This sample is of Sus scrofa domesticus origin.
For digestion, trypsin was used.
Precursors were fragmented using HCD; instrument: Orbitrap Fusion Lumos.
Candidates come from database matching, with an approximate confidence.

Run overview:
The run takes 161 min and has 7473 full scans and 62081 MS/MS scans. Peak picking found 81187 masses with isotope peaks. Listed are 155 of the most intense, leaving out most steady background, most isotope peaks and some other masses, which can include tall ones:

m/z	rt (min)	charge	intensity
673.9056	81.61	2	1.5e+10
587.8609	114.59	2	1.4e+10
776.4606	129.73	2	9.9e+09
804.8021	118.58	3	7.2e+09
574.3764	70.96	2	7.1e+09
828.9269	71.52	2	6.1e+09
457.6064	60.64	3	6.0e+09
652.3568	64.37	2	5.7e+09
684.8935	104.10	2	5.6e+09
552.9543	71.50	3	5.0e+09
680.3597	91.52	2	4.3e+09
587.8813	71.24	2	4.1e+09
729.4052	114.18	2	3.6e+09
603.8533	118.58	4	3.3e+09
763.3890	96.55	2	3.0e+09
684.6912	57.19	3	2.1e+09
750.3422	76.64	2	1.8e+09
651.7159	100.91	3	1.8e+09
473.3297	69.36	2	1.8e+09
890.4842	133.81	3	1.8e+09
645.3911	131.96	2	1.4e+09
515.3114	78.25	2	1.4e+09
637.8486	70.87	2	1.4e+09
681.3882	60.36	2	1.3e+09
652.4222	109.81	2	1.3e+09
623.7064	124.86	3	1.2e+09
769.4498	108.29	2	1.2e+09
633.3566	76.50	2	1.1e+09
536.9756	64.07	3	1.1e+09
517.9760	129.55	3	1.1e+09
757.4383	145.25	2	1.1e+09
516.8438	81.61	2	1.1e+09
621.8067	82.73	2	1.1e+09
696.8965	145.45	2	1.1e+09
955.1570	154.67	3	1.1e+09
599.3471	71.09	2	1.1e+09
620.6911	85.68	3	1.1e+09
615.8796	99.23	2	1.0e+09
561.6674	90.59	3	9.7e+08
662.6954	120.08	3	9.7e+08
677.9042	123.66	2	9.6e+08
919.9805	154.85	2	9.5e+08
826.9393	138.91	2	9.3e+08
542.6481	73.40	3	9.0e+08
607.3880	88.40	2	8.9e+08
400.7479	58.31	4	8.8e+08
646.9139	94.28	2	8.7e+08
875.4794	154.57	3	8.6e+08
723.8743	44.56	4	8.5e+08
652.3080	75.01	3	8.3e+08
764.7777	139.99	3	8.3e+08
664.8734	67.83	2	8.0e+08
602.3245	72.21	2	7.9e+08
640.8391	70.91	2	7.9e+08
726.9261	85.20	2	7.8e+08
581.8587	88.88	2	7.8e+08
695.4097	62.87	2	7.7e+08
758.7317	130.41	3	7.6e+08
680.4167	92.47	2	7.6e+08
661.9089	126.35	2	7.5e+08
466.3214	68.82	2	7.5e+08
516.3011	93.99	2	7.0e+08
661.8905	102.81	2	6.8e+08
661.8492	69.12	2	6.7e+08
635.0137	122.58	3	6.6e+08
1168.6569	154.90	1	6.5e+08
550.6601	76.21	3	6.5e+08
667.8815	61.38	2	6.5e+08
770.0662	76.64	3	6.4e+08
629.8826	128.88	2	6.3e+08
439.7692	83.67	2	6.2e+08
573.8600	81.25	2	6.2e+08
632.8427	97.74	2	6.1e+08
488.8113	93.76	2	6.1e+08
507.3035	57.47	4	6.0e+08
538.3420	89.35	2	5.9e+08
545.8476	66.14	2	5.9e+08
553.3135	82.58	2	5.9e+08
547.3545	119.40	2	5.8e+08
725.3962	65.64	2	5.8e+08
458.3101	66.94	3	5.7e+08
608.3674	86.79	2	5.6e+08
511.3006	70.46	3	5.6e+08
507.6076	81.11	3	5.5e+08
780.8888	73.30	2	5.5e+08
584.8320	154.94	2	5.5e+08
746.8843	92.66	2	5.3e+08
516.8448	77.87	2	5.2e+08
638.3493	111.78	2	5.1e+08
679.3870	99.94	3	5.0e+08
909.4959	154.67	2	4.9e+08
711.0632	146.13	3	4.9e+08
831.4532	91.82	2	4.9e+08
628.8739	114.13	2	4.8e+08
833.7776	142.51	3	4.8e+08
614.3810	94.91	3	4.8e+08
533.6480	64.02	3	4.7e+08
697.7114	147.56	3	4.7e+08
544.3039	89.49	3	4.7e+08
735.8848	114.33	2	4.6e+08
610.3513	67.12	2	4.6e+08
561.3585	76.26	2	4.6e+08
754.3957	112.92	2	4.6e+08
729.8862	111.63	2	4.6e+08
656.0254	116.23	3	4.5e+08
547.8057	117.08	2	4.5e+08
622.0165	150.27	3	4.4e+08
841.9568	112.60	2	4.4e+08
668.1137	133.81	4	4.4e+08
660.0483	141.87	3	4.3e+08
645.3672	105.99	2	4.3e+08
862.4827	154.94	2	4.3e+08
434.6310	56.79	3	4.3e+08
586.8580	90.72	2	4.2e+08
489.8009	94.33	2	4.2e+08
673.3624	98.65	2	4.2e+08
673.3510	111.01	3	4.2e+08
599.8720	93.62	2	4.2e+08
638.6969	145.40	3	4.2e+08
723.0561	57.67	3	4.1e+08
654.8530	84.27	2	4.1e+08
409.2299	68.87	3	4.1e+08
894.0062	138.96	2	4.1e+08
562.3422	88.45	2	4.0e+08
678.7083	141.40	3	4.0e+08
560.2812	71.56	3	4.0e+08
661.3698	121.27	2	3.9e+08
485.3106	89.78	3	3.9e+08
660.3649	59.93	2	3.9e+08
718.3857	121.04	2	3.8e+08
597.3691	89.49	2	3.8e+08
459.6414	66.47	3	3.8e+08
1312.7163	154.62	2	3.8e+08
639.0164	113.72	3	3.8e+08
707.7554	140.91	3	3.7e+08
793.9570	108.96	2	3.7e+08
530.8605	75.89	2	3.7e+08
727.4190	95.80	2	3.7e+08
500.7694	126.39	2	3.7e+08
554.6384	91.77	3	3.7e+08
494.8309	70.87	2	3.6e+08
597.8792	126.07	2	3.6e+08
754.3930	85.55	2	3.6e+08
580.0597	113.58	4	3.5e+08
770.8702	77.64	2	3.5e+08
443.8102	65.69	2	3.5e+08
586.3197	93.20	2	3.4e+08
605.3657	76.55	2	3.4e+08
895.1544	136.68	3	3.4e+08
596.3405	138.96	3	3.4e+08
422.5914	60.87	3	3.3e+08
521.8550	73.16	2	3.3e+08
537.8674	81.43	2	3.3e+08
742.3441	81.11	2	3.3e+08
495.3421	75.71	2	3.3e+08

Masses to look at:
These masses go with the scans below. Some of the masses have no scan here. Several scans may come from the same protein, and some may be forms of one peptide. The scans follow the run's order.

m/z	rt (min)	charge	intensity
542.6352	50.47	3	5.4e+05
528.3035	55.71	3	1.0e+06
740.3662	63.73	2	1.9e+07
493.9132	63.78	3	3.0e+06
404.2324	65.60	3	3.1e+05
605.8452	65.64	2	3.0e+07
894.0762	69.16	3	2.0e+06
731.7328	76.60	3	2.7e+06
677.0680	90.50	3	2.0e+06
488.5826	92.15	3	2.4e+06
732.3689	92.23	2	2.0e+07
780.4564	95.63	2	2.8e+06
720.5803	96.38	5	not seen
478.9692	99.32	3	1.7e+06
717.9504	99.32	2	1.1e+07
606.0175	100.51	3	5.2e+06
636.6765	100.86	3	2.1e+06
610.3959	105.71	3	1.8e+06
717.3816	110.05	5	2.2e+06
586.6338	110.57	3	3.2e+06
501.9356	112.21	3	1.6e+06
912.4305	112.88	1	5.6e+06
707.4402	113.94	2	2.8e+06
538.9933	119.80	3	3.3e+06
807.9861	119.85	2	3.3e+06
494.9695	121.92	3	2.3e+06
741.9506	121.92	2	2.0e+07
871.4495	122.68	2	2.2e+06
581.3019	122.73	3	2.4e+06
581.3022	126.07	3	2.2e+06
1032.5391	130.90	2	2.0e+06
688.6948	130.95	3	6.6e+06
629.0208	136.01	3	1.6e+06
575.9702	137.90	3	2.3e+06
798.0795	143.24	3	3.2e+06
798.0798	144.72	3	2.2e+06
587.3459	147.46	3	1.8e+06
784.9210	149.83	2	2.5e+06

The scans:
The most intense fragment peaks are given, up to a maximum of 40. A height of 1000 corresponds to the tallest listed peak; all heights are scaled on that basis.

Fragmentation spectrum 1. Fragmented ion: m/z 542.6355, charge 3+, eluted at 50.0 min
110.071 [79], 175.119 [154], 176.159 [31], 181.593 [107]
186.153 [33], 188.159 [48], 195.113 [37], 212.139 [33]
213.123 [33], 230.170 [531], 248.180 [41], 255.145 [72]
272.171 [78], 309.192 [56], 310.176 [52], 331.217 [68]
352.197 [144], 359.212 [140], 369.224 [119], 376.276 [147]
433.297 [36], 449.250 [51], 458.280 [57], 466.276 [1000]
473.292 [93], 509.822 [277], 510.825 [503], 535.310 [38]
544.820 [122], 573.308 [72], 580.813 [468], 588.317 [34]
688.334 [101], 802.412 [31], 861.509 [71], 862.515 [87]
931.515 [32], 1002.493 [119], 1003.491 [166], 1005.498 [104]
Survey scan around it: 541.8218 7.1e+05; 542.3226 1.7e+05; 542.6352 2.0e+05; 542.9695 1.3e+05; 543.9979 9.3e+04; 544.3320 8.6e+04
Annotation:
175.119  y(1)
195.113  internal PP
230.170  whole tag
255.145  y(2)-NH3
272.171  y(2)
331.217  a(1)
352.197  y(3)-NH3
359.212  b(1)
369.224  y(3)
449.250  y(4)-NH3
458.280  b(2)
466.276  y(4)
473.292  internal DK(tmt)
573.308  b(3)
580.813  b(6)(2+)
588.317  internal DDK(tmt)
688.334  b(4)
Peptide call: (tmt)-EVDDK(tmt)DPPPR
Estimated probability: 99%
Other candidates: -

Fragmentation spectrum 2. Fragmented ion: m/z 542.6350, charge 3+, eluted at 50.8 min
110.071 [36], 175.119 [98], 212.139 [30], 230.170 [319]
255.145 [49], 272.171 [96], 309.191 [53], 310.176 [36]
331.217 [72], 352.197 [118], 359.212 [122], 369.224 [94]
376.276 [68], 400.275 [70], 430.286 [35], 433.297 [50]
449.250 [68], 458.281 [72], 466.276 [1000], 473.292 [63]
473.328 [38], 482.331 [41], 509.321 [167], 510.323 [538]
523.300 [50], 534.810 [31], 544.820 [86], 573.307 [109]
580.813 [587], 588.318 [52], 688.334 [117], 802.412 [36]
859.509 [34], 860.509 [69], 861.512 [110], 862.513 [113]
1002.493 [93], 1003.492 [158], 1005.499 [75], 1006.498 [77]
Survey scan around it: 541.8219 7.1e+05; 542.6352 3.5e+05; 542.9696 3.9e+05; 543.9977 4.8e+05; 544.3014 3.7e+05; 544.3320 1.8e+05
The same precursor as scan 1. The peaks in common include that scan's b(2), b(3), b(4), b(6)(2+), y(1), y(2), y(3) and y(4).
Annotation:
175.119  y(1)
230.170  whole tag
255.145  y(2)-NH3
272.171  y(2)
331.217  a(1)
352.197  y(3)-NH3
359.212  b(1)
369.224  y(3)
430.286  a(2)
449.250  y(4)-NH3
458.281  b(2)
466.276  y(4)
473.292  internal DK(tmt)
523.300  b(5)(2+)
573.307  b(3)
580.813  b(6)(2+)
588.318  internal DDK(tmt)
688.334  b(4)
Peptide call: (tmt)-EVDDK(tmt)DPPPR
Estimated probability: 99%
Other candidates: -

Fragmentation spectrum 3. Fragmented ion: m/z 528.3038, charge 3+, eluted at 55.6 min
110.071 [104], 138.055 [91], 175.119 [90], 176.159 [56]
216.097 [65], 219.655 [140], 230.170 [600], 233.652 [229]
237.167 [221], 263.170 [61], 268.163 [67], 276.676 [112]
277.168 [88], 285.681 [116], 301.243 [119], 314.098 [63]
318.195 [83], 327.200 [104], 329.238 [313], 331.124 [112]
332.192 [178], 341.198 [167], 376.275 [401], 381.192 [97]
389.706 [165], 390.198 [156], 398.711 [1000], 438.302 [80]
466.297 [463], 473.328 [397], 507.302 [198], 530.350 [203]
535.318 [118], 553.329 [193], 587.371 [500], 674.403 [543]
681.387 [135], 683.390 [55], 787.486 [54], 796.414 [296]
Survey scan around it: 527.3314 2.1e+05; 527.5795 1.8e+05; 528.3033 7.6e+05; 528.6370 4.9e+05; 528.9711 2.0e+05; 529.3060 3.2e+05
Annotation:
110.071  Imm-H
216.097  internal SQ
230.170  whole tag
233.652  b(2)(2+)
237.167  y(2)(2+)
268.163  b(3)-H2O(2+)
277.168  b(3)(2+)
301.243  a(1)
329.238  b(1)
331.124  internal SQD
332.192  b(4)-H2O(2+)
341.198  b(4)(2+)
376.275  y(1)
389.706  b(5)-H2O(2+)
390.198  b(5)-NH3(2+)
398.711  b(5)(2+)
438.302  a(2)
466.297  b(2)
473.328  y(2)
530.350  y(3)
535.318  b(3)-H2O
553.329  b(3)
587.371  y(4)
674.403  y(5)
681.387  b(4)
787.486  y(6)
796.414  b(5)
Peptide call: (tmt)-VHSQDLSGGPK(tmt)
Estimated probability: 99%
Other candidates: -

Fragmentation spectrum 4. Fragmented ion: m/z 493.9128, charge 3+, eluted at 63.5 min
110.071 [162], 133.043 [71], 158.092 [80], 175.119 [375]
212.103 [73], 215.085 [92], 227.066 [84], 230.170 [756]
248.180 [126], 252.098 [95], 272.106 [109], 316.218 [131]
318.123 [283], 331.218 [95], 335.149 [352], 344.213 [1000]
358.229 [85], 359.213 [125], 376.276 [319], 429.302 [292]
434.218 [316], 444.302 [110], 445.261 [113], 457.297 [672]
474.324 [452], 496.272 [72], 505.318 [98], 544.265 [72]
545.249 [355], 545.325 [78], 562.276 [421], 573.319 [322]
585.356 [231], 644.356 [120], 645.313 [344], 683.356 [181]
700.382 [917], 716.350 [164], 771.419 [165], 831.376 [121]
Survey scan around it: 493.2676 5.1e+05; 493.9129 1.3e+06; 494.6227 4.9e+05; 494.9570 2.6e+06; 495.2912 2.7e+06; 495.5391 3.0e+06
Annotation:
133.043  Imm-C(cam)
158.092  y(1)-NH3
175.119  y(1)
230.170  whole tag
316.218  a(1)
318.123  y(2)-NH3
335.149  y(2)
344.213  b(1)
429.302  a(2)
434.218  y(3)
457.297  b(2)
544.265  y(4)-H2O
545.249  y(4)-NH3
562.276  y(4)
585.356  b(3)
645.313  y(5)-CH4SO
683.356  b(4)-NH3
700.382  b(4)
716.350  y(6)-CH4SO
771.419  b(5)
831.376  y(7)-CH4SO
Peptide call: (tmt)-NLQDAM(ox)QVC(cam)R
Estimated probability: 99%
Other candidates: -

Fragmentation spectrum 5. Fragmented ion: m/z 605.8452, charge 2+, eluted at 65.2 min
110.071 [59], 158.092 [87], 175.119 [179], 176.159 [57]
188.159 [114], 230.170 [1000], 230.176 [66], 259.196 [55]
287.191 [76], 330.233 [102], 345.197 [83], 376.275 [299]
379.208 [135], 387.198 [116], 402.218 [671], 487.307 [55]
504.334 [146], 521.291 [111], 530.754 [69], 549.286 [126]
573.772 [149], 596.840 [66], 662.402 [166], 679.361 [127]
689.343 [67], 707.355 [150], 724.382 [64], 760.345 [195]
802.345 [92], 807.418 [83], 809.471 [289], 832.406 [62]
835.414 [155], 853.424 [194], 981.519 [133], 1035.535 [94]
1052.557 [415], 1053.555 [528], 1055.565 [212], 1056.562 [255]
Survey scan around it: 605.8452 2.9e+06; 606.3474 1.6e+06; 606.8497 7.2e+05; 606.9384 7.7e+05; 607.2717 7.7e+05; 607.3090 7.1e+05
Annotation:
230.170  whole tag
259.196  a(1)
287.191  b(1)
376.275  y(1)
402.218  b(2)
487.307  y(2)-NH3
504.334  y(2)
521.291  a(3)
549.286  b(3)
596.840  prec-H2O(2+)
662.402  y(4)
679.361  a(5)
689.343  b(5)-H2O
707.355  b(5)
807.418  a(6)
809.471  y(5)
835.414  b(6)
Peptide call: (tmt)-GDFGTQK(tmt)
Estimated probability: 99%
Other candidates: -

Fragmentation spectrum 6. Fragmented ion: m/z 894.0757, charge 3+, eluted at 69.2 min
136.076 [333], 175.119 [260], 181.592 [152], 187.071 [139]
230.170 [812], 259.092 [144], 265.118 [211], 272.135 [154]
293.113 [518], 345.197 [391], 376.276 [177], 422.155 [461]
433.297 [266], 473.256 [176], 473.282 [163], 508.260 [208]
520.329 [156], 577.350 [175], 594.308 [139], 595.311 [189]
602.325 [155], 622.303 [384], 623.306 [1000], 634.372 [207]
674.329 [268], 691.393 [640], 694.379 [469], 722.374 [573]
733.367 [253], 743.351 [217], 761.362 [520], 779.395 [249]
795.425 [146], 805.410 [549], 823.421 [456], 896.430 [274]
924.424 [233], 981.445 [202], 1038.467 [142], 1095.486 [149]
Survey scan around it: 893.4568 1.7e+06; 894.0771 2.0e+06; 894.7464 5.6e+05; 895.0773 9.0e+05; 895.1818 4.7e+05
Annotation:
136.076  Imm-Y
230.170  whole tag
376.276  y(1)
433.297  y(2)
473.256  b(3)
520.329  y(3)
577.350  y(4)
634.372  y(5)
674.329  b(6)
691.393  y(6)
733.367  a(7)
743.351  b(7)-H2O
761.362  b(7)
896.430  a(8)
924.424  b(8)
981.445  b(9)
1038.467  b(10)
1095.486  b(11)
Peptide call: (tmt)-GGESGGSYGGGEEASGSGGGYGGGSGK(tmt)
Estimated probability: 99%
Other candidates: -

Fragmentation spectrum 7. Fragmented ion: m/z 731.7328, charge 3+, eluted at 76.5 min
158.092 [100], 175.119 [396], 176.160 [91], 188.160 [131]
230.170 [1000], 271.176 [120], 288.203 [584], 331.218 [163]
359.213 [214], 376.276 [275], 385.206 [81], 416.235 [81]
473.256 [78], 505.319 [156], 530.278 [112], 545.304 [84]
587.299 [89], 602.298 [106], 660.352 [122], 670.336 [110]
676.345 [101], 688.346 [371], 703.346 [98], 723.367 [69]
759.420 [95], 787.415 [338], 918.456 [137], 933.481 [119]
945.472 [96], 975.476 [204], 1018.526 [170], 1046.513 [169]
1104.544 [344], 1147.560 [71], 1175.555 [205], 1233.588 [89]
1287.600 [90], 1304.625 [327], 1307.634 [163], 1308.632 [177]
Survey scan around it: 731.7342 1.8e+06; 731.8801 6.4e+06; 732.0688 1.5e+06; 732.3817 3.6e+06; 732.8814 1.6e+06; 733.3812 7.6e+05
Annotation:
230.170  whole tag
376.276  y(1)
473.256  b(2)
505.319  y(2)
602.298  b(3)
703.346  b(4)
945.472  b(6)
Peptide call: (tmt)-NEETLEK(tmt)EEQEK(tmt)
Estimated probability: 90%
Other candidates: -

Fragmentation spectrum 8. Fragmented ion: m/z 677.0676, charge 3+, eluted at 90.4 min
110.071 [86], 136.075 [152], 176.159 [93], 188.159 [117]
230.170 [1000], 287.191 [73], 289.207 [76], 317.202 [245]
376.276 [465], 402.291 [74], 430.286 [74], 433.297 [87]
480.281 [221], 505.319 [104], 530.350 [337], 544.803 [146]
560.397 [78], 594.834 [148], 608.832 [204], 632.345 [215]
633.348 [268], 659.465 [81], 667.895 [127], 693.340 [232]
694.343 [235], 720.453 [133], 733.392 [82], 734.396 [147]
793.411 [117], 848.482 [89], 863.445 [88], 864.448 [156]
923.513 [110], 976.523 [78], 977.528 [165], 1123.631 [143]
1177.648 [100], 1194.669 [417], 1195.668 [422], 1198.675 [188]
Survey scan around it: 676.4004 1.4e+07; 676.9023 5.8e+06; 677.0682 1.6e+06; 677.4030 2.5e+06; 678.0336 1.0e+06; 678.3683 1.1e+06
Annotation:
230.170  whole tag
376.276  y(1)
433.297  y(2)
480.281  b(4)(2+)
530.350  y(3)
544.803  b(5)(2+)
608.832  b(6)(2+)
Peptide call: (tmt)-EK(tmt)QDEQIGLPGK(tmt)
Estimated probability: 99%
Other candidates: -

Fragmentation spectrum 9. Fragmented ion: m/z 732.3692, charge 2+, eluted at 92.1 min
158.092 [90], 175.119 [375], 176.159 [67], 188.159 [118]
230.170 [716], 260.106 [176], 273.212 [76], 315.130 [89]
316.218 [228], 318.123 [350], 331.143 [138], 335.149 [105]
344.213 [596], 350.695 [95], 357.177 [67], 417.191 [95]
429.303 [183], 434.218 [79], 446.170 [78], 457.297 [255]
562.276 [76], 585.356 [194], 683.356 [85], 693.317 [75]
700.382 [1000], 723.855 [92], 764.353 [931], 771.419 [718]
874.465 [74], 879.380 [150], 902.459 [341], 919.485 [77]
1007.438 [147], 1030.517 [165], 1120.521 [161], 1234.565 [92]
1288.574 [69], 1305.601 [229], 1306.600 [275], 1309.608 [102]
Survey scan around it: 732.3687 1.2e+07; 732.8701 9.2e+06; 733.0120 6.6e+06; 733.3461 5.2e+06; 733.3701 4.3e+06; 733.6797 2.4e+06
Compared with scan 4, the neutral mass is about 15.99 Da lighter. Shared peaks include that scan's b(2), b(3), b(4), b(5), y(1), y(2), y(3) and y(4).
Annotation:
158.092  y(1)-NH3
175.119  y(1)
230.170  whole tag
260.106  internal MQ
315.130  internal QDA
316.218  a(1)
318.123  y(2)-NH3
331.143  internal AMQ
335.149  y(2)
344.213  b(1)
357.177  internal LQD
417.191  y(3)-NH3
429.303  a(2)
434.218  y(3)
446.170  internal QDAM
457.297  b(2)
562.276  y(4)
585.356  b(3)
683.356  b(4)-NH3
693.317  y(5)
700.382  b(4)
723.855  prec-NH3(2+)
764.353  y(6)
771.419  b(5)
874.465  a(6)
879.380  y(7)
902.459  b(6)
1007.438  y(8)
1030.517  b(7)
1120.521  y(9)
Peptide call: (tmt)-NLQDAMQVC(cam)R
Estimated probability: 99%
Other candidates: -

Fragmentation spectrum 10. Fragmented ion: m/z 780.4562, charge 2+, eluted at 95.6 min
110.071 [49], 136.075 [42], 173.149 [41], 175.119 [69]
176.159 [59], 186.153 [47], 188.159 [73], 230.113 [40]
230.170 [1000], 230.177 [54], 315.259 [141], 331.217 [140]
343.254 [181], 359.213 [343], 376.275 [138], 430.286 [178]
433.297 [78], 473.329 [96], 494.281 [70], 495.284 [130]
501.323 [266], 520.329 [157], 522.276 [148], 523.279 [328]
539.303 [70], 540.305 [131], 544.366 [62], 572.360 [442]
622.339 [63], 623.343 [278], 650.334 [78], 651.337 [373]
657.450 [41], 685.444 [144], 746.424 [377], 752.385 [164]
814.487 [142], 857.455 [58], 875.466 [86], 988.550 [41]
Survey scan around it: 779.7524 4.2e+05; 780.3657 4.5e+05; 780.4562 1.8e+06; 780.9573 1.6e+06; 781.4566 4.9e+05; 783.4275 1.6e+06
Annotation:
230.113  internal SAA
230.170  whole tag
315.259  a(1)
343.254  b(1)
376.275  y(1)
430.286  b(2)
433.297  y(2)
473.329  a(3)
501.323  b(3)
520.329  y(3)
544.366  a(4)
572.360  b(4)
657.450  a(5)
685.444  b(5)
746.424  y(5)
814.487  b(6)
857.455  y(6)-H2O
875.466  y(6)
988.550  y(7)
Peptide call: (tmt)-ISAAIEPESGK(tmt)
Estimated probability: 99%
Other candidates: -

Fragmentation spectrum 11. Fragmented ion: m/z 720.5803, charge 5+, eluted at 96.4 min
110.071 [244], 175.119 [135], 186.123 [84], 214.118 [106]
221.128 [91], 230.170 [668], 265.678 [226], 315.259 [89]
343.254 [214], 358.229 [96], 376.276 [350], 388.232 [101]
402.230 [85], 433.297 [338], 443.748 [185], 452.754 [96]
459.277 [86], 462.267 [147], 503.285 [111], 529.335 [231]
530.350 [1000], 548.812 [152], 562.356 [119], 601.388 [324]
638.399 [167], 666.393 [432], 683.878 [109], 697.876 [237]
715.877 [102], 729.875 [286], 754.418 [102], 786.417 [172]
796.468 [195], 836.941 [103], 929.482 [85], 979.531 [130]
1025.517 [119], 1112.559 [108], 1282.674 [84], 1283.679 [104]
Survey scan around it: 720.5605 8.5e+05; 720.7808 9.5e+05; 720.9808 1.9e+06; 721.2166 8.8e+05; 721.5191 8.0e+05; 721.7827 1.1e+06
Annotation:
110.071  Imm-H
186.123  internal VN-CO
214.118  internal VN
230.170  whole tag
265.678  y(3)(2+)
376.276  y(1)
433.297  y(2)
530.350  y(3)
548.812  b(5)(2+)
601.388  y(4)
729.875  b(8)(2+)
786.417  b(9)(2+)
836.941  b(10)(2+)
929.482  b(12)(2+)
Peptide call: (tmt)-NHK(tmt)EEM(ox)SQLTGQNSGDVNVEINVAPGK(tmt)
Estimated probability: 90%
Other candidates: -

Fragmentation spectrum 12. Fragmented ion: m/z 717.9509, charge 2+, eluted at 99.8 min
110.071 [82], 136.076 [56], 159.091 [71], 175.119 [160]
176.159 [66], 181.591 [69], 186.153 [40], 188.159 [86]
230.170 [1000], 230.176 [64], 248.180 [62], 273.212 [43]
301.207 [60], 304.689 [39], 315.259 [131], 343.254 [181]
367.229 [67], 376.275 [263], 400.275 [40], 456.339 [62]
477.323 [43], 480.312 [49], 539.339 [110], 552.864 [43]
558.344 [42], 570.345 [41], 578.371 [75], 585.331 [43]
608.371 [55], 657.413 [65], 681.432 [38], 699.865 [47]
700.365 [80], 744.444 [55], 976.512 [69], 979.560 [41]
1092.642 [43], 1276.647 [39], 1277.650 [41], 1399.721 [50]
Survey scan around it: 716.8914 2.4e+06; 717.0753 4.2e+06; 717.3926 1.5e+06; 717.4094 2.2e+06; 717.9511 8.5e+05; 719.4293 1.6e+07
Annotation:
230.170  whole tag
315.259  a(1)
343.254  b(1)
376.275  y(1)
456.339  b(2)
477.323  y(2)
578.371  y(3)
657.413  b(4)
744.444  b(5)
979.560  y(7)
1092.642  y(8)
Peptide call: (tmt)-IINSSITTK(tmt)
Estimated probability: 99%
Other candidates: -

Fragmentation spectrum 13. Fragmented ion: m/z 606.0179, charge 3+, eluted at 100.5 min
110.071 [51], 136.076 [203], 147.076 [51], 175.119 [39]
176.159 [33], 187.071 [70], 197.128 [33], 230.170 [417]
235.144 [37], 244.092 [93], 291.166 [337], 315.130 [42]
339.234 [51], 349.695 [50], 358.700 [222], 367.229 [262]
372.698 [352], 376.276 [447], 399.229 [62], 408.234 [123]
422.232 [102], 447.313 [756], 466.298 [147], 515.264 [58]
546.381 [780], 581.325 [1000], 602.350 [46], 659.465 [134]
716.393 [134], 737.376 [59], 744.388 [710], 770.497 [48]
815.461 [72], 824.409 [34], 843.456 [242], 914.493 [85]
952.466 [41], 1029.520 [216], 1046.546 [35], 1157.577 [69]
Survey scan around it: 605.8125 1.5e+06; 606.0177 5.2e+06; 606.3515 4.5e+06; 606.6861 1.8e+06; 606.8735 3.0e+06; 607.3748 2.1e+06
Annotation:
110.071  Imm-H
136.076  Imm-Y
187.071  internal AD
230.170  whole tag
244.092  internal DQ
291.166  b(3)(2+)
315.130  internal ADQ
339.234  a(1)
367.229  b(1)
372.698  b(4)(2+)
376.276  y(1)
422.232  b(5)(2+)
447.313  y(2)
466.298  b(2)
515.264  b(7)(2+)
546.381  y(3)
581.325  b(3)
659.465  y(4)
716.393  a(4)
744.388  b(4)
770.497  y(5)-NH3
815.461  a(5)
843.456  b(5)
914.493  b(6)
1029.520  b(7)
1157.577  b(8)
Peptide call: (tmt)-HVDYVADQIVAK(tmt)
Estimated probability: 99%
Other candidates: -

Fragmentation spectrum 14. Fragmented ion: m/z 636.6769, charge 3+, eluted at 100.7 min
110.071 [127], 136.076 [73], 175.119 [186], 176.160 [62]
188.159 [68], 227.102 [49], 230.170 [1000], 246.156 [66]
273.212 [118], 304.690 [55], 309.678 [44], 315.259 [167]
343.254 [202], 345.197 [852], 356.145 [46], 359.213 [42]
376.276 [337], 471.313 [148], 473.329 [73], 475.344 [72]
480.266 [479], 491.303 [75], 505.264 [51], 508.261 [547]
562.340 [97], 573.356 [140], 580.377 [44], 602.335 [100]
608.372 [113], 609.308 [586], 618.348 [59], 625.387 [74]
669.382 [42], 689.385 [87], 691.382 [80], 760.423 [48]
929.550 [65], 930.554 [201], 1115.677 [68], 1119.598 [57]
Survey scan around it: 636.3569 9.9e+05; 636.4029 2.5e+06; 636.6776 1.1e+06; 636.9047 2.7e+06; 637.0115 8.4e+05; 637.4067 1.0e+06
Annotation:
230.170  whole tag
246.156  y(2)(2+)
376.276  y(1)
491.303  y(2)
505.264  b(2)
562.340  y(3)
618.348  b(3)
625.387  b(4)-CH4SO
689.385  b(4)
691.382  y(4)
760.423  b(5)
Peptide call: (tmt)-M(ox)QLAAESLQEADK(tmt)
Estimated probability: 90%
Other candidates: -

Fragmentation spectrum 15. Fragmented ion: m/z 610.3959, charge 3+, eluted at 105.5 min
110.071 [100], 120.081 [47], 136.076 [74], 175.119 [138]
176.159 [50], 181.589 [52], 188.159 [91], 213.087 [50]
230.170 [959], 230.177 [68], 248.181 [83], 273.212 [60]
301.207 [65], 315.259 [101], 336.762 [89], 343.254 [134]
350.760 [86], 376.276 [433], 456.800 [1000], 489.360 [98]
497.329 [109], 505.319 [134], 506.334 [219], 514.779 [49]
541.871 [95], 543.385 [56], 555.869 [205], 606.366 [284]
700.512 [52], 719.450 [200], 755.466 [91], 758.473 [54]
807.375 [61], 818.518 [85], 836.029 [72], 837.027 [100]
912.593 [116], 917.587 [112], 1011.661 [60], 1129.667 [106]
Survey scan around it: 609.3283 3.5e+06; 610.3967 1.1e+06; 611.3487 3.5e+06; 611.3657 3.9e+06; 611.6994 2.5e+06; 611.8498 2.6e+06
Annotation:
213.087  internal PD
230.170  whole tag
315.259  a(1)
343.254  b(1)
350.760  b(2)(2+)
376.276  y(1)
456.800  b(4)(2+)
497.329  b(5)-H2O(2+)
505.319  y(2)
506.334  b(5)(2+)
555.869  b(6)(2+)
606.366  y(3)
700.512  b(2)
719.450  y(4)
818.518  y(5)
912.593  b(4)
917.587  y(6)
1011.661  b(5)
1129.667  y(8)
Peptide call: (tmt)-LK(tmt)PDVVITEK(tmt)
Estimated probability: 99%
Other candidates: -

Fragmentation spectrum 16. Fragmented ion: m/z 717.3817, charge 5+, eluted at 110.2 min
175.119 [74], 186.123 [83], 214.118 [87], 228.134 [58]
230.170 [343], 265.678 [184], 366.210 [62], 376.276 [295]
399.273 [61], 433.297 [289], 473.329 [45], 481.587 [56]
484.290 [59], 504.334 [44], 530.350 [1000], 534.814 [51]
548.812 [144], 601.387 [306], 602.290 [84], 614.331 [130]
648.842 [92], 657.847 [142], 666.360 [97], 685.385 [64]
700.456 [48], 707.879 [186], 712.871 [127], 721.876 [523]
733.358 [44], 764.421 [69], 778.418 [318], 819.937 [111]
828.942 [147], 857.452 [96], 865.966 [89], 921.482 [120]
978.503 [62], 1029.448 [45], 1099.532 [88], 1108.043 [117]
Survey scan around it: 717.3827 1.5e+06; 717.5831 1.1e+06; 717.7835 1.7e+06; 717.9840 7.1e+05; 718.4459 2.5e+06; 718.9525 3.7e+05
Against scan 11, this peptide measures about 15.99 Da lighter. Recurring here: that scan's b(5)(2+), y(1), y(2), y(3), y(3)(2+) and y(4). Moved by the same mass, divided by the ion's charge: that scan's b(8)(2+) to 721.876, b(9)(2+) to 778.418, b(10)(2+) to 828.942, b(12)(2+) to 921.482.
Annotation:
186.123  internal VN-CO
214.118  internal VN
228.134  internal IN
230.170  whole tag
265.678  y(3)(2+)
366.210  b(5)(3+)
376.276  y(1)
433.297  y(2)
481.587  b(8)(3+)
484.290  b(4)(2+)
530.350  y(3)
548.812  b(5)(2+)
601.387  y(4)
614.331  b(6)(2+)
648.842  b(7)-H2O(2+)
657.847  b(7)(2+)
700.456  y(5)
712.871  b(8)-H2O(2+)
721.876  b(8)(2+)
778.418  b(9)(2+)
819.937  b(10)-H2O(2+)
828.942  b(10)(2+)
857.452  b(11)(2+)
921.482  b(12)(2+)
978.503  b(13)(2+)
1099.532  b(16)-NH3(2+)
1108.043  b(16)(2+)
Peptide call: (tmt)-NHK(tmt)EEMSQLTGQNSGDVNVEINVAPGK(tmt)
Estimated probability: 99%
Other candidates: -

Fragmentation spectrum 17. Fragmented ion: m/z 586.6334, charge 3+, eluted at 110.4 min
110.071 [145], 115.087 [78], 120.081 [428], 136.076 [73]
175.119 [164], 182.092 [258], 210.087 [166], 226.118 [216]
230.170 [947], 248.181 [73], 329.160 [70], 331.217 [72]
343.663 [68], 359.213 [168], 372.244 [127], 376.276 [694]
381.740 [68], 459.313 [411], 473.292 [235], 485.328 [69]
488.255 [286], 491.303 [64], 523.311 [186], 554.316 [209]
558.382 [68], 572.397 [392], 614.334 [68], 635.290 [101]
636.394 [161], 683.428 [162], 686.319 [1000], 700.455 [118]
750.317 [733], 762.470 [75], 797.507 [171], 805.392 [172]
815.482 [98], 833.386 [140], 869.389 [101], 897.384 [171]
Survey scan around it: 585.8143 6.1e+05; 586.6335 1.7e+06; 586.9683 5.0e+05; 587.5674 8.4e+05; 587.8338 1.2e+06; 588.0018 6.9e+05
Annotation:
120.081  Imm-F
230.170  whole tag
331.217  a(1)
359.213  b(1)
376.276  y(1)
459.313  y(2)-CH4SO
488.255  b(2)
523.311  y(2)
572.397  y(3)-CH4SO
635.290  b(3)
636.394  y(3)
686.319  b(4)-CH4SO
700.455  y(4)-CH4SO
750.317  b(4)
797.507  y(5)-CH4SO
833.386  b(5)-CH4SO
869.389  a(5)
897.384  b(5)
Peptide call: (tmt)-EEM(ox)DFPQLM(ox)K(tmt)
Estimated probability: 99%
Other candidates: -

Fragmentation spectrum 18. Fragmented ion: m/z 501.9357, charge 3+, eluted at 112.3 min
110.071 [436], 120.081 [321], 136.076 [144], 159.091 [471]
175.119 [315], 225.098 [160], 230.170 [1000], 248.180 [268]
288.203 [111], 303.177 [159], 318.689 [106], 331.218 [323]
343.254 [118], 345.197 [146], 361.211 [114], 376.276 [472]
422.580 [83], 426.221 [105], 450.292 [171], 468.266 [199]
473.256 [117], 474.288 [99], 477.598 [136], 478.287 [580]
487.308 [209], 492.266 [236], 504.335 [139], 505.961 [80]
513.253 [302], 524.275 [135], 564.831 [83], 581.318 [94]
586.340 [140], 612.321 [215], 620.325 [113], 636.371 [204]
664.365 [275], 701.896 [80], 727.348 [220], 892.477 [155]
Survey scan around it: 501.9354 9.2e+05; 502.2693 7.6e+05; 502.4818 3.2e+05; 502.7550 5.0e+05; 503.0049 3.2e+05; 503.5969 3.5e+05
Annotation:
110.071  Imm-H
120.081  Imm-F
159.091  Imm-W
175.119  y(1)
225.098  internal SH
230.170  whole tag
331.218  b(1)
426.221  y(3)
450.292  a(2)
478.287  b(2)
513.253  y(4)
612.321  y(5)
636.371  a(3)
664.365  b(3)
727.348  y(6)
892.477  b(5)
Peptide call: (tmt)-TFWLDVSHNR
Estimated probability: 99%
Other candidates: -

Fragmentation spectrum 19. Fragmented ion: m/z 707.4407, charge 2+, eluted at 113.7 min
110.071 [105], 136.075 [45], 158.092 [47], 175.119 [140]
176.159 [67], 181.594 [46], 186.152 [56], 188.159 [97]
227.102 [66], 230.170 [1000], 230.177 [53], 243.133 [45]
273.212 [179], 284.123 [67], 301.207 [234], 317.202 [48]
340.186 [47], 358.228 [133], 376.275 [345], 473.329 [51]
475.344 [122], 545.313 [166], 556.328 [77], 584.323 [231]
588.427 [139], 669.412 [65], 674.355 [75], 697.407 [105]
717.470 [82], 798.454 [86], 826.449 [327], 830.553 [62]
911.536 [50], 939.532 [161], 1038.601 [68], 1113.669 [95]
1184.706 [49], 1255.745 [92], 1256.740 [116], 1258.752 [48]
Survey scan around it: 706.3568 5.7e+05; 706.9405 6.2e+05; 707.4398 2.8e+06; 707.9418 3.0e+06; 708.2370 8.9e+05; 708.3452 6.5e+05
Annotation:
227.102  internal PE
230.170  whole tag
243.133  internal EL
273.212  a(1)
284.123  internal GPE
301.207  b(1)
340.186  internal PEL
358.228  b(2)
376.275  y(1)
475.344  y(2)
556.328  a(4)
584.323  b(4)
588.427  y(3)
669.412  a(5)
697.407  b(5)
717.470  y(4)
798.454  a(6)
826.449  b(6)
830.553  y(5)
911.536  a(7)
939.532  b(7)
1038.601  b(8)
1113.669  y(8)
Peptide call: (tmt)-AGPELELVK(tmt)
Estimated probability: 99%
Other candidates: -

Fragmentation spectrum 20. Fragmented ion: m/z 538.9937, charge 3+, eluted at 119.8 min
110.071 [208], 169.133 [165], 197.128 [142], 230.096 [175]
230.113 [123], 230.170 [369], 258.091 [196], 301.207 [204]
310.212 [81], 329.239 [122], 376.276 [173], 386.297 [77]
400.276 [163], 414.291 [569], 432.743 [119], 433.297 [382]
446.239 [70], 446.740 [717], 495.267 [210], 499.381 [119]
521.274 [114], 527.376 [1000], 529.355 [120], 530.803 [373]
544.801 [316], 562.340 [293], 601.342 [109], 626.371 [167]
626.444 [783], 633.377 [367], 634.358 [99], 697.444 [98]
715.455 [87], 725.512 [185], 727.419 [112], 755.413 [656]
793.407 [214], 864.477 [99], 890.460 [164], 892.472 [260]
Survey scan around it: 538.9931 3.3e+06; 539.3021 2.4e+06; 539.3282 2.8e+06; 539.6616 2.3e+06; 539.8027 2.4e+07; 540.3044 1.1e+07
Annotation:
169.133  internal VP-CO
197.128  internal VP
230.096  internal PC(cam)-CO
230.170  whole tag
258.091  internal PC(cam)
301.207  b(1)
376.276  y(1)
386.297  a(2)
414.291  b(2)
433.297  y(2)
495.267  y(7)(2+)
499.381  a(3)
527.376  b(3)
544.801  y(8)(2+)
562.340  y(3)
601.342  y(9)(2+)
626.444  b(4)
633.377  y(4)
725.512  b(5)
793.407  y(5)
890.460  y(6)
Peptide call: (tmt)-ALIVVPC(cam)AEGK(tmt)
Estimated probability: 99%
Other candidates: -

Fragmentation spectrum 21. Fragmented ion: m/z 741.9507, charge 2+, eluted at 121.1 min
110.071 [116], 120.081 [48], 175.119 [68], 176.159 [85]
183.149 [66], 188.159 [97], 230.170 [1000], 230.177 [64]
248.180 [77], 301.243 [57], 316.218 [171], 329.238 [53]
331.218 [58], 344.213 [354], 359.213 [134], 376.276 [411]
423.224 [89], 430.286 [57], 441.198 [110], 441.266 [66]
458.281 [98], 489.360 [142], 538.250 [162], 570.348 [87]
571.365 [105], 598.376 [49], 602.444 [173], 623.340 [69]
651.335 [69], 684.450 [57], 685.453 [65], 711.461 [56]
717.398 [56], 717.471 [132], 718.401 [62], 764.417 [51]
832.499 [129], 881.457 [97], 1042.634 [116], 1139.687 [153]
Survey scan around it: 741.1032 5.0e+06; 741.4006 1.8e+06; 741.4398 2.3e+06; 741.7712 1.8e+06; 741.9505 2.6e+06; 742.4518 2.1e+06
Annotation:
230.170  whole tag
316.218  a(1)
344.213  b(1)
376.276  y(1)
423.224  internal PPID
441.198  internal PIDD
441.266  b(2)
489.360  y(2)
538.250  internal PPIDD
570.348  y(8)(2+)
602.444  y(3)
651.335  internal PPIDDL
717.471  y(4)
832.499  y(5)
881.457  b(6)
1042.634  y(7)
1139.687  y(8)
Peptide call: (tmt)-NPPIDDLIK(tmt)
Estimated probability: 99%
Other candidates: -

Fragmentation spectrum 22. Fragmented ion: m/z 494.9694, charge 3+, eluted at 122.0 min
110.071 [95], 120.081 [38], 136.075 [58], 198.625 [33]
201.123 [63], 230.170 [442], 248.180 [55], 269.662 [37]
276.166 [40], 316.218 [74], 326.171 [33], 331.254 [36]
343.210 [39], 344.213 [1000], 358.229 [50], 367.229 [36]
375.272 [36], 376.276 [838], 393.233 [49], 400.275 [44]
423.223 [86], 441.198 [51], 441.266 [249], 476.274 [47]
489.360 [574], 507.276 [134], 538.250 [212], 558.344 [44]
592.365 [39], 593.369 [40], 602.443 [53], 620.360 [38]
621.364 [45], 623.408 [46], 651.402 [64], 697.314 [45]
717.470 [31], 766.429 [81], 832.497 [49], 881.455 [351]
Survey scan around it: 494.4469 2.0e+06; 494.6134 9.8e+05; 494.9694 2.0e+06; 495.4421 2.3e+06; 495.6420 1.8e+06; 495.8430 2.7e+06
Same neutral mass as scan 21, in a different charge state. The peaks in common include scan 21's b(1), b(2), b(6), y(1), y(2), y(3), y(4) and y(5).
Annotation:
230.170  whole tag
316.218  a(1)
326.171  internal PID
344.213  b(1)
376.276  y(1)
423.223  internal PPID
441.198  internal PIDD
441.266  b(2)
489.360  y(2)
538.250  internal PPIDD
602.443  y(3)
623.408  a(4)
651.402  b(4)
717.470  y(4)
766.429  b(5)
832.497  y(5)
881.455  b(6)
Peptide call: (tmt)-NPPIDDLIK(tmt)
Estimated probability: 99%
Other candidates: -

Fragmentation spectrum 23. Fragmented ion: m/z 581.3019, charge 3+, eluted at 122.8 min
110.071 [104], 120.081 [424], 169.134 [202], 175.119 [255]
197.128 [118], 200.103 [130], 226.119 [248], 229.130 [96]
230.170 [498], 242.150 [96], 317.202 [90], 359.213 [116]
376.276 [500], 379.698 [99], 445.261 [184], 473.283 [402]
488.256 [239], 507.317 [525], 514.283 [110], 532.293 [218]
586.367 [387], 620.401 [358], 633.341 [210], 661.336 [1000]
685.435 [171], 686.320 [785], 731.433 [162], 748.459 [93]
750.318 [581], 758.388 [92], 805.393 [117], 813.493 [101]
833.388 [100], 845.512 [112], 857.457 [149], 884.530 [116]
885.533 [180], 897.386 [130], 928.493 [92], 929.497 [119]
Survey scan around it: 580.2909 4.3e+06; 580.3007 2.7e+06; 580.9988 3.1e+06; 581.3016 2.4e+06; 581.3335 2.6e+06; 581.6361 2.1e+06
Compared with scan 17, the neutral mass is about 15.99 Da lighter. The peaks in common include scan 17's b(1), b(2), b(4), b(5) and y(1). Shifted by that mass: scan 17's y(2) to 507.317, y(3) to 620.401.
Annotation:
120.081  Imm-F
230.170  whole tag
359.213  b(1)
376.276  y(1)
488.256  b(2)
507.317  y(2)
620.401  y(3)
686.320  b(4)-CH4SO
731.433  y(4)-NH3
748.459  y(4)
750.318  b(4)
833.388  b(5)-CH4SO
845.512  y(5)
897.386  b(5)
Peptide call: (tmt)-EEM(ox)DFPQLMK(tmt)
Estimated probability: 99%
Other candidates: -
Probable second peptide in the scan: (tmt)-SQSEPVAQVLGAVAR (3+, m/z 581.00): y(1) 175.119, b(2) 445.261, y(5) 473.283, b(3) 532.293, y(6) 586.367, b(4) 661.336, y(7) 685.435, b(5) 758.388, y(8) 813.493, b(6) 857.457, y(9) 884.530, b(7) 928.493

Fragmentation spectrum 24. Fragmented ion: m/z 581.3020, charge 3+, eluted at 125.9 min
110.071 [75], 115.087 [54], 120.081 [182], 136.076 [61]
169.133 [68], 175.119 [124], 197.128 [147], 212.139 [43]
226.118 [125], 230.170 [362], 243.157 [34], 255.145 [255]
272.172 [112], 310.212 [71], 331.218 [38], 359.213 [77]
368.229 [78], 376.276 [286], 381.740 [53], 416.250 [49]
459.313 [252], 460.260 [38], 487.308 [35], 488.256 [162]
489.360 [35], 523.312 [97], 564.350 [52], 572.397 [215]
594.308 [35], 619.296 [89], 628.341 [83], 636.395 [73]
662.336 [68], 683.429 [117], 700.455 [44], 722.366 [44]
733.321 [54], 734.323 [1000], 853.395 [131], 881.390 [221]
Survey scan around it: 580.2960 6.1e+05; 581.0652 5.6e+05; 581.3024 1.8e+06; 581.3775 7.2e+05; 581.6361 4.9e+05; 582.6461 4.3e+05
Same precursor as scan 23, but 3 min later. A modification may sit on another residue here, which would move the fragments between the two sites. Recurring here: that scan's b(1), b(2) and y(1).
Annotation:
120.081  Imm-F
226.118  internal PQ
230.170  whole tag
331.218  a(1)
359.213  b(1)
376.276  y(1)
459.313  y(2)-CH4SO
460.260  a(2)
488.256  b(2)
523.312  y(2)
572.397  y(3)-CH4SO
619.296  b(3)
636.395  y(3)
700.455  y(4)-CH4SO
734.323  b(4)
853.395  a(5)
881.390  b(5)
Peptide call: (tmt)-EEMDFPQLM(ox)K(tmt)
Estimated probability: 99%
Other candidates: -

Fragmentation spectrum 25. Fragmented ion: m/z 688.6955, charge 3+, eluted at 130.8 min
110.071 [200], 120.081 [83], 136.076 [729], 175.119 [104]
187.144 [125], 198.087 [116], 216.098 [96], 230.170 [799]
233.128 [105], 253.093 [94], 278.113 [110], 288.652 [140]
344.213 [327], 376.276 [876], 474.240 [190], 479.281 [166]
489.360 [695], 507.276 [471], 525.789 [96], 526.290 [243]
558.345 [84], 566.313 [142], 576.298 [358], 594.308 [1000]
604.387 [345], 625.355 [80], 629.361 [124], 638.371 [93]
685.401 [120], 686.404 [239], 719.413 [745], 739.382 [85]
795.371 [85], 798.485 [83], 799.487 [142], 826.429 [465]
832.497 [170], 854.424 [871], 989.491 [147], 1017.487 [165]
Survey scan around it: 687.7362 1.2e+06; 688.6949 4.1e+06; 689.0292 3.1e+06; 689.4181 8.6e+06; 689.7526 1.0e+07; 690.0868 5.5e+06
Annotation:
136.076  Imm-Y
198.087  internal NT-H2O
216.098  internal NT
230.170  whole tag
278.113  internal YN
344.213  b(1)
376.276  y(1)
479.281  a(2)
489.360  y(2)
507.276  b(2)
566.313  a(3)
576.298  b(3)-H2O
594.308  b(3)
604.387  y(3)
719.413  y(4)
826.429  a(5)
832.497  y(5)
854.424  b(5)
989.491  a(6)
1017.487  b(6)
Peptide call: (tmt)-NYSPYYNTIDDLK(tmt)
Estimated probability: 99%
Other candidates: -

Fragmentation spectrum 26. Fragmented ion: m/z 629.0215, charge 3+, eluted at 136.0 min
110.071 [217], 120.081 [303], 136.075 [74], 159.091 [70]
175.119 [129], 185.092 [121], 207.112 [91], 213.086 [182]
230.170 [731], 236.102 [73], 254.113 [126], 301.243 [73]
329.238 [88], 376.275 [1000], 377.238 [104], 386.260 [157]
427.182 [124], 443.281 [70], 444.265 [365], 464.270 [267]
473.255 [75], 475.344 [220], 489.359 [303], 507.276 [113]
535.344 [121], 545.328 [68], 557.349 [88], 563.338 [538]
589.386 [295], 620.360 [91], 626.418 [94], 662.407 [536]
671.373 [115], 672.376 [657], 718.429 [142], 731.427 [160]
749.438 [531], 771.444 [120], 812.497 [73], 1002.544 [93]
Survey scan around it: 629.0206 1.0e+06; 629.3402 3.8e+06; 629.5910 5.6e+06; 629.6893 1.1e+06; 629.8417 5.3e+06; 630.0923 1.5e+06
Annotation: no ion series assigned
Peptide call: no reliable match
Seems to contain ions of: (tmt)-VDIDVPDVDVHGPDWHLK(tmt) (4+, m/z 629.34): y(1) 376.275, b(2) 444.265, y(2) 489.359, b(3) 557.349, y(3) 626.418, b(4) 672.376, b(5) 771.444, y(4) 812.497

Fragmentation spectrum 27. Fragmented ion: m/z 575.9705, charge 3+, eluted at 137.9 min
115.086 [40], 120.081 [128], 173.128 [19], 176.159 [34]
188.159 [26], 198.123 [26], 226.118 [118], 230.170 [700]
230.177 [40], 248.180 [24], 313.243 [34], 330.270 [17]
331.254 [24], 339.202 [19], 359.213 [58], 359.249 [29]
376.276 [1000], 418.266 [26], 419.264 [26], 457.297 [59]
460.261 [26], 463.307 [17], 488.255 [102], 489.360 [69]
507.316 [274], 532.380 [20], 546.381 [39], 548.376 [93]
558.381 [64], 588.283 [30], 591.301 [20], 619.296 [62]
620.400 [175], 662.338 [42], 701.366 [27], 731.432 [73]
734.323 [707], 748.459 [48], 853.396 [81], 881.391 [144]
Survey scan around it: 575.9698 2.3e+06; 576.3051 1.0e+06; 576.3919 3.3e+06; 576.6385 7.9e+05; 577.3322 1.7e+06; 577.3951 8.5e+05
Compared with scan 23, this peptide measures about 15.99 Da lighter. Recurring here: scan 23's b(1), b(2), y(1), y(2), y(3) and y(4). Moved by the same mass: scan 23's b(4) to 734.323, b(5) to 881.391.
Annotation:
120.081  Imm-F
198.123  internal PQ-CO
226.118  internal PQ
230.170  whole tag
339.202  internal PQL
359.213  b(1)
359.249  y(1)-NH3
376.276  y(1)
460.261  a(2)
488.255  b(2)
507.316  y(2)
591.301  a(3)
619.296  b(3)
620.400  y(3)
731.432  y(4)-NH3
734.323  b(4)
748.459  y(4)
853.396  a(5)
881.391  b(5)
Peptide call: (tmt)-EEMDFPQLMK(tmt)
Estimated probability: 99%
Other candidates: -

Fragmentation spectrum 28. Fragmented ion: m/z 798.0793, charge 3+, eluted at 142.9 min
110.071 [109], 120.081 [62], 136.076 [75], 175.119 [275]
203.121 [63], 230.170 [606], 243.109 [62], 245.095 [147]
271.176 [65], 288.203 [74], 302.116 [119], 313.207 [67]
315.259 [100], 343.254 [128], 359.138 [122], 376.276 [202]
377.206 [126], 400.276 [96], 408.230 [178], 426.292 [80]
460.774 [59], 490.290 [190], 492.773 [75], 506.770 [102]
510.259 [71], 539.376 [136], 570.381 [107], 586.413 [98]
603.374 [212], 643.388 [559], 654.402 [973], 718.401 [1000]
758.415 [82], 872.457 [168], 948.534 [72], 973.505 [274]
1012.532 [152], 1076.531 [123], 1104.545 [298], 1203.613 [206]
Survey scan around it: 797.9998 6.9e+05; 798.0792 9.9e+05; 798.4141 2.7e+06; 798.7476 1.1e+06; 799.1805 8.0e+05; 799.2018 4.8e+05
Annotation:
175.119  y(1)
230.170  whole tag
243.109  internal GNA
245.095  internal PM(ox)
271.176  y(2)-NH3
288.203  y(2)
302.116  internal PM(ox)G
359.138  internal PM(ox)GG
377.206  b(1)
426.292  b(2)-CH4SO
490.290  b(2)
539.376  b(3)-CH4SO
603.374  b(3)
643.388  y(6)
654.402  b(4)-CH4SO
718.401  b(4)
758.415  y(7)
872.457  y(8)
973.505  y(9)
1012.532  b(8)-CH4SO
1076.531  b(8)
1104.545  y(10)
1203.613  y(11)
Peptide call: (tmt)-M(ox)LLDPM(ox)GGIVMTNDGNAILR
Estimated probability: 99%
Other candidates: -

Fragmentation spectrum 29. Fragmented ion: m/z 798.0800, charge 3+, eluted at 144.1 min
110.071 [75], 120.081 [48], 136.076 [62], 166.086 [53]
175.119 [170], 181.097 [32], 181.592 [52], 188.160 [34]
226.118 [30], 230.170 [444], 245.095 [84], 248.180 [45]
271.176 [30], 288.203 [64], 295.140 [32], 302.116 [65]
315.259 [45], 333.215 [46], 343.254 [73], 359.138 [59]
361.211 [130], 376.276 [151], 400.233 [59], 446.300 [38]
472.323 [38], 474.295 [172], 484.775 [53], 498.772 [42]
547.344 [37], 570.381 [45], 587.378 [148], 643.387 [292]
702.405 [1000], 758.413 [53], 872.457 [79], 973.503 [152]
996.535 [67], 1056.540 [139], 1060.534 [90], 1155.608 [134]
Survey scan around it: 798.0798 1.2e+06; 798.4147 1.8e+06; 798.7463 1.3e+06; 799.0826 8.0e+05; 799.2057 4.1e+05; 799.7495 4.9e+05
The same precursor as scan 28. A modification may sit on another residue here, which would move the fragments between the two sites. The peaks in common include that scan's y(1), y(2), y(6), y(7), y(8) and y(9).
Annotation:
175.119  y(1)
230.170  whole tag
245.095  internal PM(ox)
271.176  y(2)-NH3
288.203  y(2)
302.116  internal PM(ox)G
333.215  a(1)
359.138  internal PM(ox)GG
361.211  b(1)
446.300  a(2)
472.323  y(4)
474.295  b(2)
587.378  b(3)
643.387  y(6)
702.405  b(4)
758.413  y(7)
872.457  y(8)
973.503  y(9)
996.535  b(8)-CH4SO
1056.540  y(10)-CH4SO
1060.534  b(8)
1155.608  b(9)-H2O
Peptide call: (tmt)-MLLDPM(ox)GGIVM(ox)TNDGNAILR
Estimated probability: 99%
Other candidates: -

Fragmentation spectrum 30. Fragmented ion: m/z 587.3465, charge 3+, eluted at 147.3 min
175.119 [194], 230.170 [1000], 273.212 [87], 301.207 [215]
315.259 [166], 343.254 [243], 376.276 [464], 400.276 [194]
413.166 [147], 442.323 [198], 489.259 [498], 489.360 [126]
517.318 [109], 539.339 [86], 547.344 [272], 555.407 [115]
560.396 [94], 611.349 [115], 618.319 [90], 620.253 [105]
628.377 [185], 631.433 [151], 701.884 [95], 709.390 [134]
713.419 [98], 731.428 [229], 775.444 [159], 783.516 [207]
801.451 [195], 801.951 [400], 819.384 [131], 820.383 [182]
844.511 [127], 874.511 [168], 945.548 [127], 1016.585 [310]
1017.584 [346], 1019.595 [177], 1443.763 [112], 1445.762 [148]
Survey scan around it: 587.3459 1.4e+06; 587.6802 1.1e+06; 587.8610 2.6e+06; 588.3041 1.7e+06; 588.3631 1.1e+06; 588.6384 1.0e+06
Annotation:
230.170  whole tag
315.259  a(1)
343.254  b(1)
376.276  y(1)
442.323  b(2)
489.259  y(6)(2+)
539.339  y(2)
555.407  b(3)
709.390  y(10)(2+)
783.516  b(5)
Peptide call: (tmt)-IVLLDSSLEYK(tmt) plus a sodium ion in place of a proton (+21.982 Da), site not determined
Estimated probability: 90%
Other candidates: -

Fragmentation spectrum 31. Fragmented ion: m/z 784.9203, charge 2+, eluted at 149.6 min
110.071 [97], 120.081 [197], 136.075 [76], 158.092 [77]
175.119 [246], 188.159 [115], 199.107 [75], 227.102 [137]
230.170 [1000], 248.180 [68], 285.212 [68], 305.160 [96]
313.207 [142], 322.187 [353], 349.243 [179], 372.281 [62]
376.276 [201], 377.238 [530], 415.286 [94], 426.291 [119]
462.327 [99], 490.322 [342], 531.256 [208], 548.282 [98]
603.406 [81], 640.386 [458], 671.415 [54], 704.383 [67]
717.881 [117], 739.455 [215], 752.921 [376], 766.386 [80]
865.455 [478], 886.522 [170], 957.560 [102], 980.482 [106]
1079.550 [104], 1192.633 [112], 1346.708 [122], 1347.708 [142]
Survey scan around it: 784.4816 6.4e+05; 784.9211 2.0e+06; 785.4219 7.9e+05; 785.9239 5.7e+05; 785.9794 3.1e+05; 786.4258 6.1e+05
Annotation:
120.081  Imm-F
158.092  y(1)-NH3
175.119  y(1)
230.170  whole tag
305.160  y(2)-NH3
322.187  y(2)
426.291  b(2)-CH4SO
531.256  y(4)-NH3
548.282  y(4)
640.386  b(4)-CH4SO
704.383  b(4)
739.455  b(5)-CH4SO
752.921  prec-CH4SO(2+)
766.386  y(6)
865.455  y(7)
886.522  b(6)-CH4SO
957.560  b(7)-CH4SO
980.482  y(8)
1079.550  y(9)
1192.633  y(10)
Peptide call: (tmt)-M(ox)LVDVFAPEFR
Estimated probability: 99%
Other candidates: -

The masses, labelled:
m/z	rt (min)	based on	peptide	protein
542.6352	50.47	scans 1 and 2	(tmt)-EVDDK(tmt)DPPPR	SREK1
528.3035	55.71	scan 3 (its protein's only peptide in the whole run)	(tmt)-VHSQDLSGGPK(tmt)	Ras and Rab interactor 2 (A0A8D1MEL6) (rests on one peptide)
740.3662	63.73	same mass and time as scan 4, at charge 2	(tmt)-NLQDAM(ox)QVC(cam)R	T-complex protein 1 subunit gamma (A0A480WDC3)
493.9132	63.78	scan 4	(tmt)-NLQDAM(ox)QVC(cam)R	T-complex protein 1 subunit gamma (A0A480WDC3)
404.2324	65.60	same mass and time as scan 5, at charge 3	(tmt)-GDFGTQK(tmt)	KPNA4
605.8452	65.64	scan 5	(tmt)-GDFGTQK(tmt)	KPNA4
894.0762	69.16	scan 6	(tmt)-GGESGGSYGGGEEASGSGGGYGGGSGK(tmt)	KRT9 of Homo sapiens (or a close relative), a contaminant
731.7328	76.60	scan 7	(tmt)-NEETLEK(tmt)EEQEK(tmt)	MRPS25
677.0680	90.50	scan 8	(tmt)-EK(tmt)QDEQIGLPGK(tmt)	TOP2A
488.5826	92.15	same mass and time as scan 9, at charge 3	(tmt)-NLQDAMQVC(cam)R	T-complex protein 1 subunit gamma (A0A480WDC3)
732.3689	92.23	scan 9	(tmt)-NLQDAMQVC(cam)R	T-complex protein 1 subunit gamma (A0A480WDC3)
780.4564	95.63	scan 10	(tmt)-ISAAIEPESGK(tmt)	SREK1
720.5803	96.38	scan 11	(tmt)-NHK(tmt)EEM(ox)SQLTGQNSGDVNVEINVAPGK(tmt)	KRT9 of Homo sapiens (or a close relative), a contaminant
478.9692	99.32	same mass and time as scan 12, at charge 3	(tmt)-IINSSITTK(tmt)	T-complex protein 1 subunit gamma (A0A480WDC3)
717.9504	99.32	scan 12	(tmt)-IINSSITTK(tmt)	T-complex protein 1 subunit gamma (A0A480WDC3)
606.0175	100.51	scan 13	(tmt)-HVDYVADQIVAK(tmt)	TOP2A
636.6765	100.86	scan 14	(tmt)-M(ox)QLAAESLQEADK(tmt)	COG7
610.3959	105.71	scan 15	(tmt)-LK(tmt)PDVVITEK(tmt)	T-complex protein 1 subunit gamma (A0A480WDC3)
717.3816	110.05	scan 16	(tmt)-NHK(tmt)EEMSQLTGQNSGDVNVEINVAPGK(tmt)	KRT9 of Homo sapiens (or a close relative), a contaminant
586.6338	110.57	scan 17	(tmt)-EEM(ox)DFPQLM(ox)K(tmt)	EIF3D
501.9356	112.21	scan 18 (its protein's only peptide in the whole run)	(tmt)-TFWLDVSHNR	Insulin-like growth factor-binding protein complex acid labile subunit (A0A4X1VZ10) (rests on one peptide)
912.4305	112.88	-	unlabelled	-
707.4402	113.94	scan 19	(tmt)-AGPELELVK(tmt)	COG7
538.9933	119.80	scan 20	(tmt)-ALIVVPC(cam)AEGK(tmt)	SREK1
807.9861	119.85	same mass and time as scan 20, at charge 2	(tmt)-ALIVVPC(cam)AEGK(tmt)	SREK1
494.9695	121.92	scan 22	(tmt)-NPPIDDLIK(tmt)	KPNA4
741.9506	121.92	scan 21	(tmt)-NPPIDDLIK(tmt)	KPNA4
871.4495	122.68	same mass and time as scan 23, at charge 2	(tmt)-EEM(ox)DFPQLMK(tmt)	EIF3D
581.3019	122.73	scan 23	(tmt)-EEM(ox)DFPQLMK(tmt)	EIF3D
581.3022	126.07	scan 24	(tmt)-EEMDFPQLM(ox)K(tmt)	EIF3D
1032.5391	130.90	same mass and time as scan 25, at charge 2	(tmt)-NYSPYYNTIDDLK(tmt)	KRT9 of Homo sapiens (or a close relative), a contaminant
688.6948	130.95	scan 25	(tmt)-NYSPYYNTIDDLK(tmt)	KRT9 of Homo sapiens (or a close relative), a contaminant
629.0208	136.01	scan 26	unlabelled	-
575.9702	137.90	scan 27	(tmt)-EEMDFPQLMK(tmt)	EIF3D
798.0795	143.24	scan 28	(tmt)-M(ox)LLDPM(ox)GGIVMTNDGNAILR	T-complex protein 1 subunit gamma (A0A480WDC3)
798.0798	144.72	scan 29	(tmt)-MLLDPM(ox)GGIVM(ox)TNDGNAILR	T-complex protein 1 subunit gamma (A0A480WDC3)
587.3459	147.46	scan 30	(tmt)-IVLLDSSLEYK(tmt), carrying a sodium ion in place of a proton (+21.982 Da) at an undetermined site	T-complex protein 1 subunit gamma (A0A480WDC3)
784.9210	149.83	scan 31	(tmt)-M(ox)LVDVFAPEFR	WASH complex subunit 4 (A0A8D1FSS4)

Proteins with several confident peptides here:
- Scans 1, 2, 10 and 20: 3 peptides of Splicing regulatory glutamine/lysine-rich protein 1 (SREK1, A0A4X1UJN2). These scans cover residues 90-100, 289-299 and 596-605 of its 631 residues.
- Scans 4, 9, 12, 15, 28, 29 and 30: 5 peptides of T-complex protein 1 subunit gamma (A0A480WDC3). These scans cover residues 49-68, 155-163, 238-248, 285-294 and 390-399 of its 534 residues.
- Scans 5, 21 and 22: 2 peptides of Importin subunit alpha (KPNA4, A0A0B8RSP3). These scans cover residues 104-112 and 380-386 of its 521 residues.
- Scans 6, 11, 16 and 25: 3 peptides of Keratin, type I cytoskeletal 9 (KRT9, P35527, Homo sapiens), a common contaminant. These scans cover residues 200-212, 291-317 and 593-619 of its 623 residues.
- Scans 8 and 13: 2 peptides of DNA topoisomerase 2-alpha (TOP2A, O46374). These scans cover residues 325-336 and 1185-1196 of its 1533 residues.
- Scans 14 and 19: 2 peptides of Conserved oligomeric Golgi complex subunit 7 (COG7, A0A4X1V0G3). These scans cover residues 118-130 and 305-313 of its 784 residues.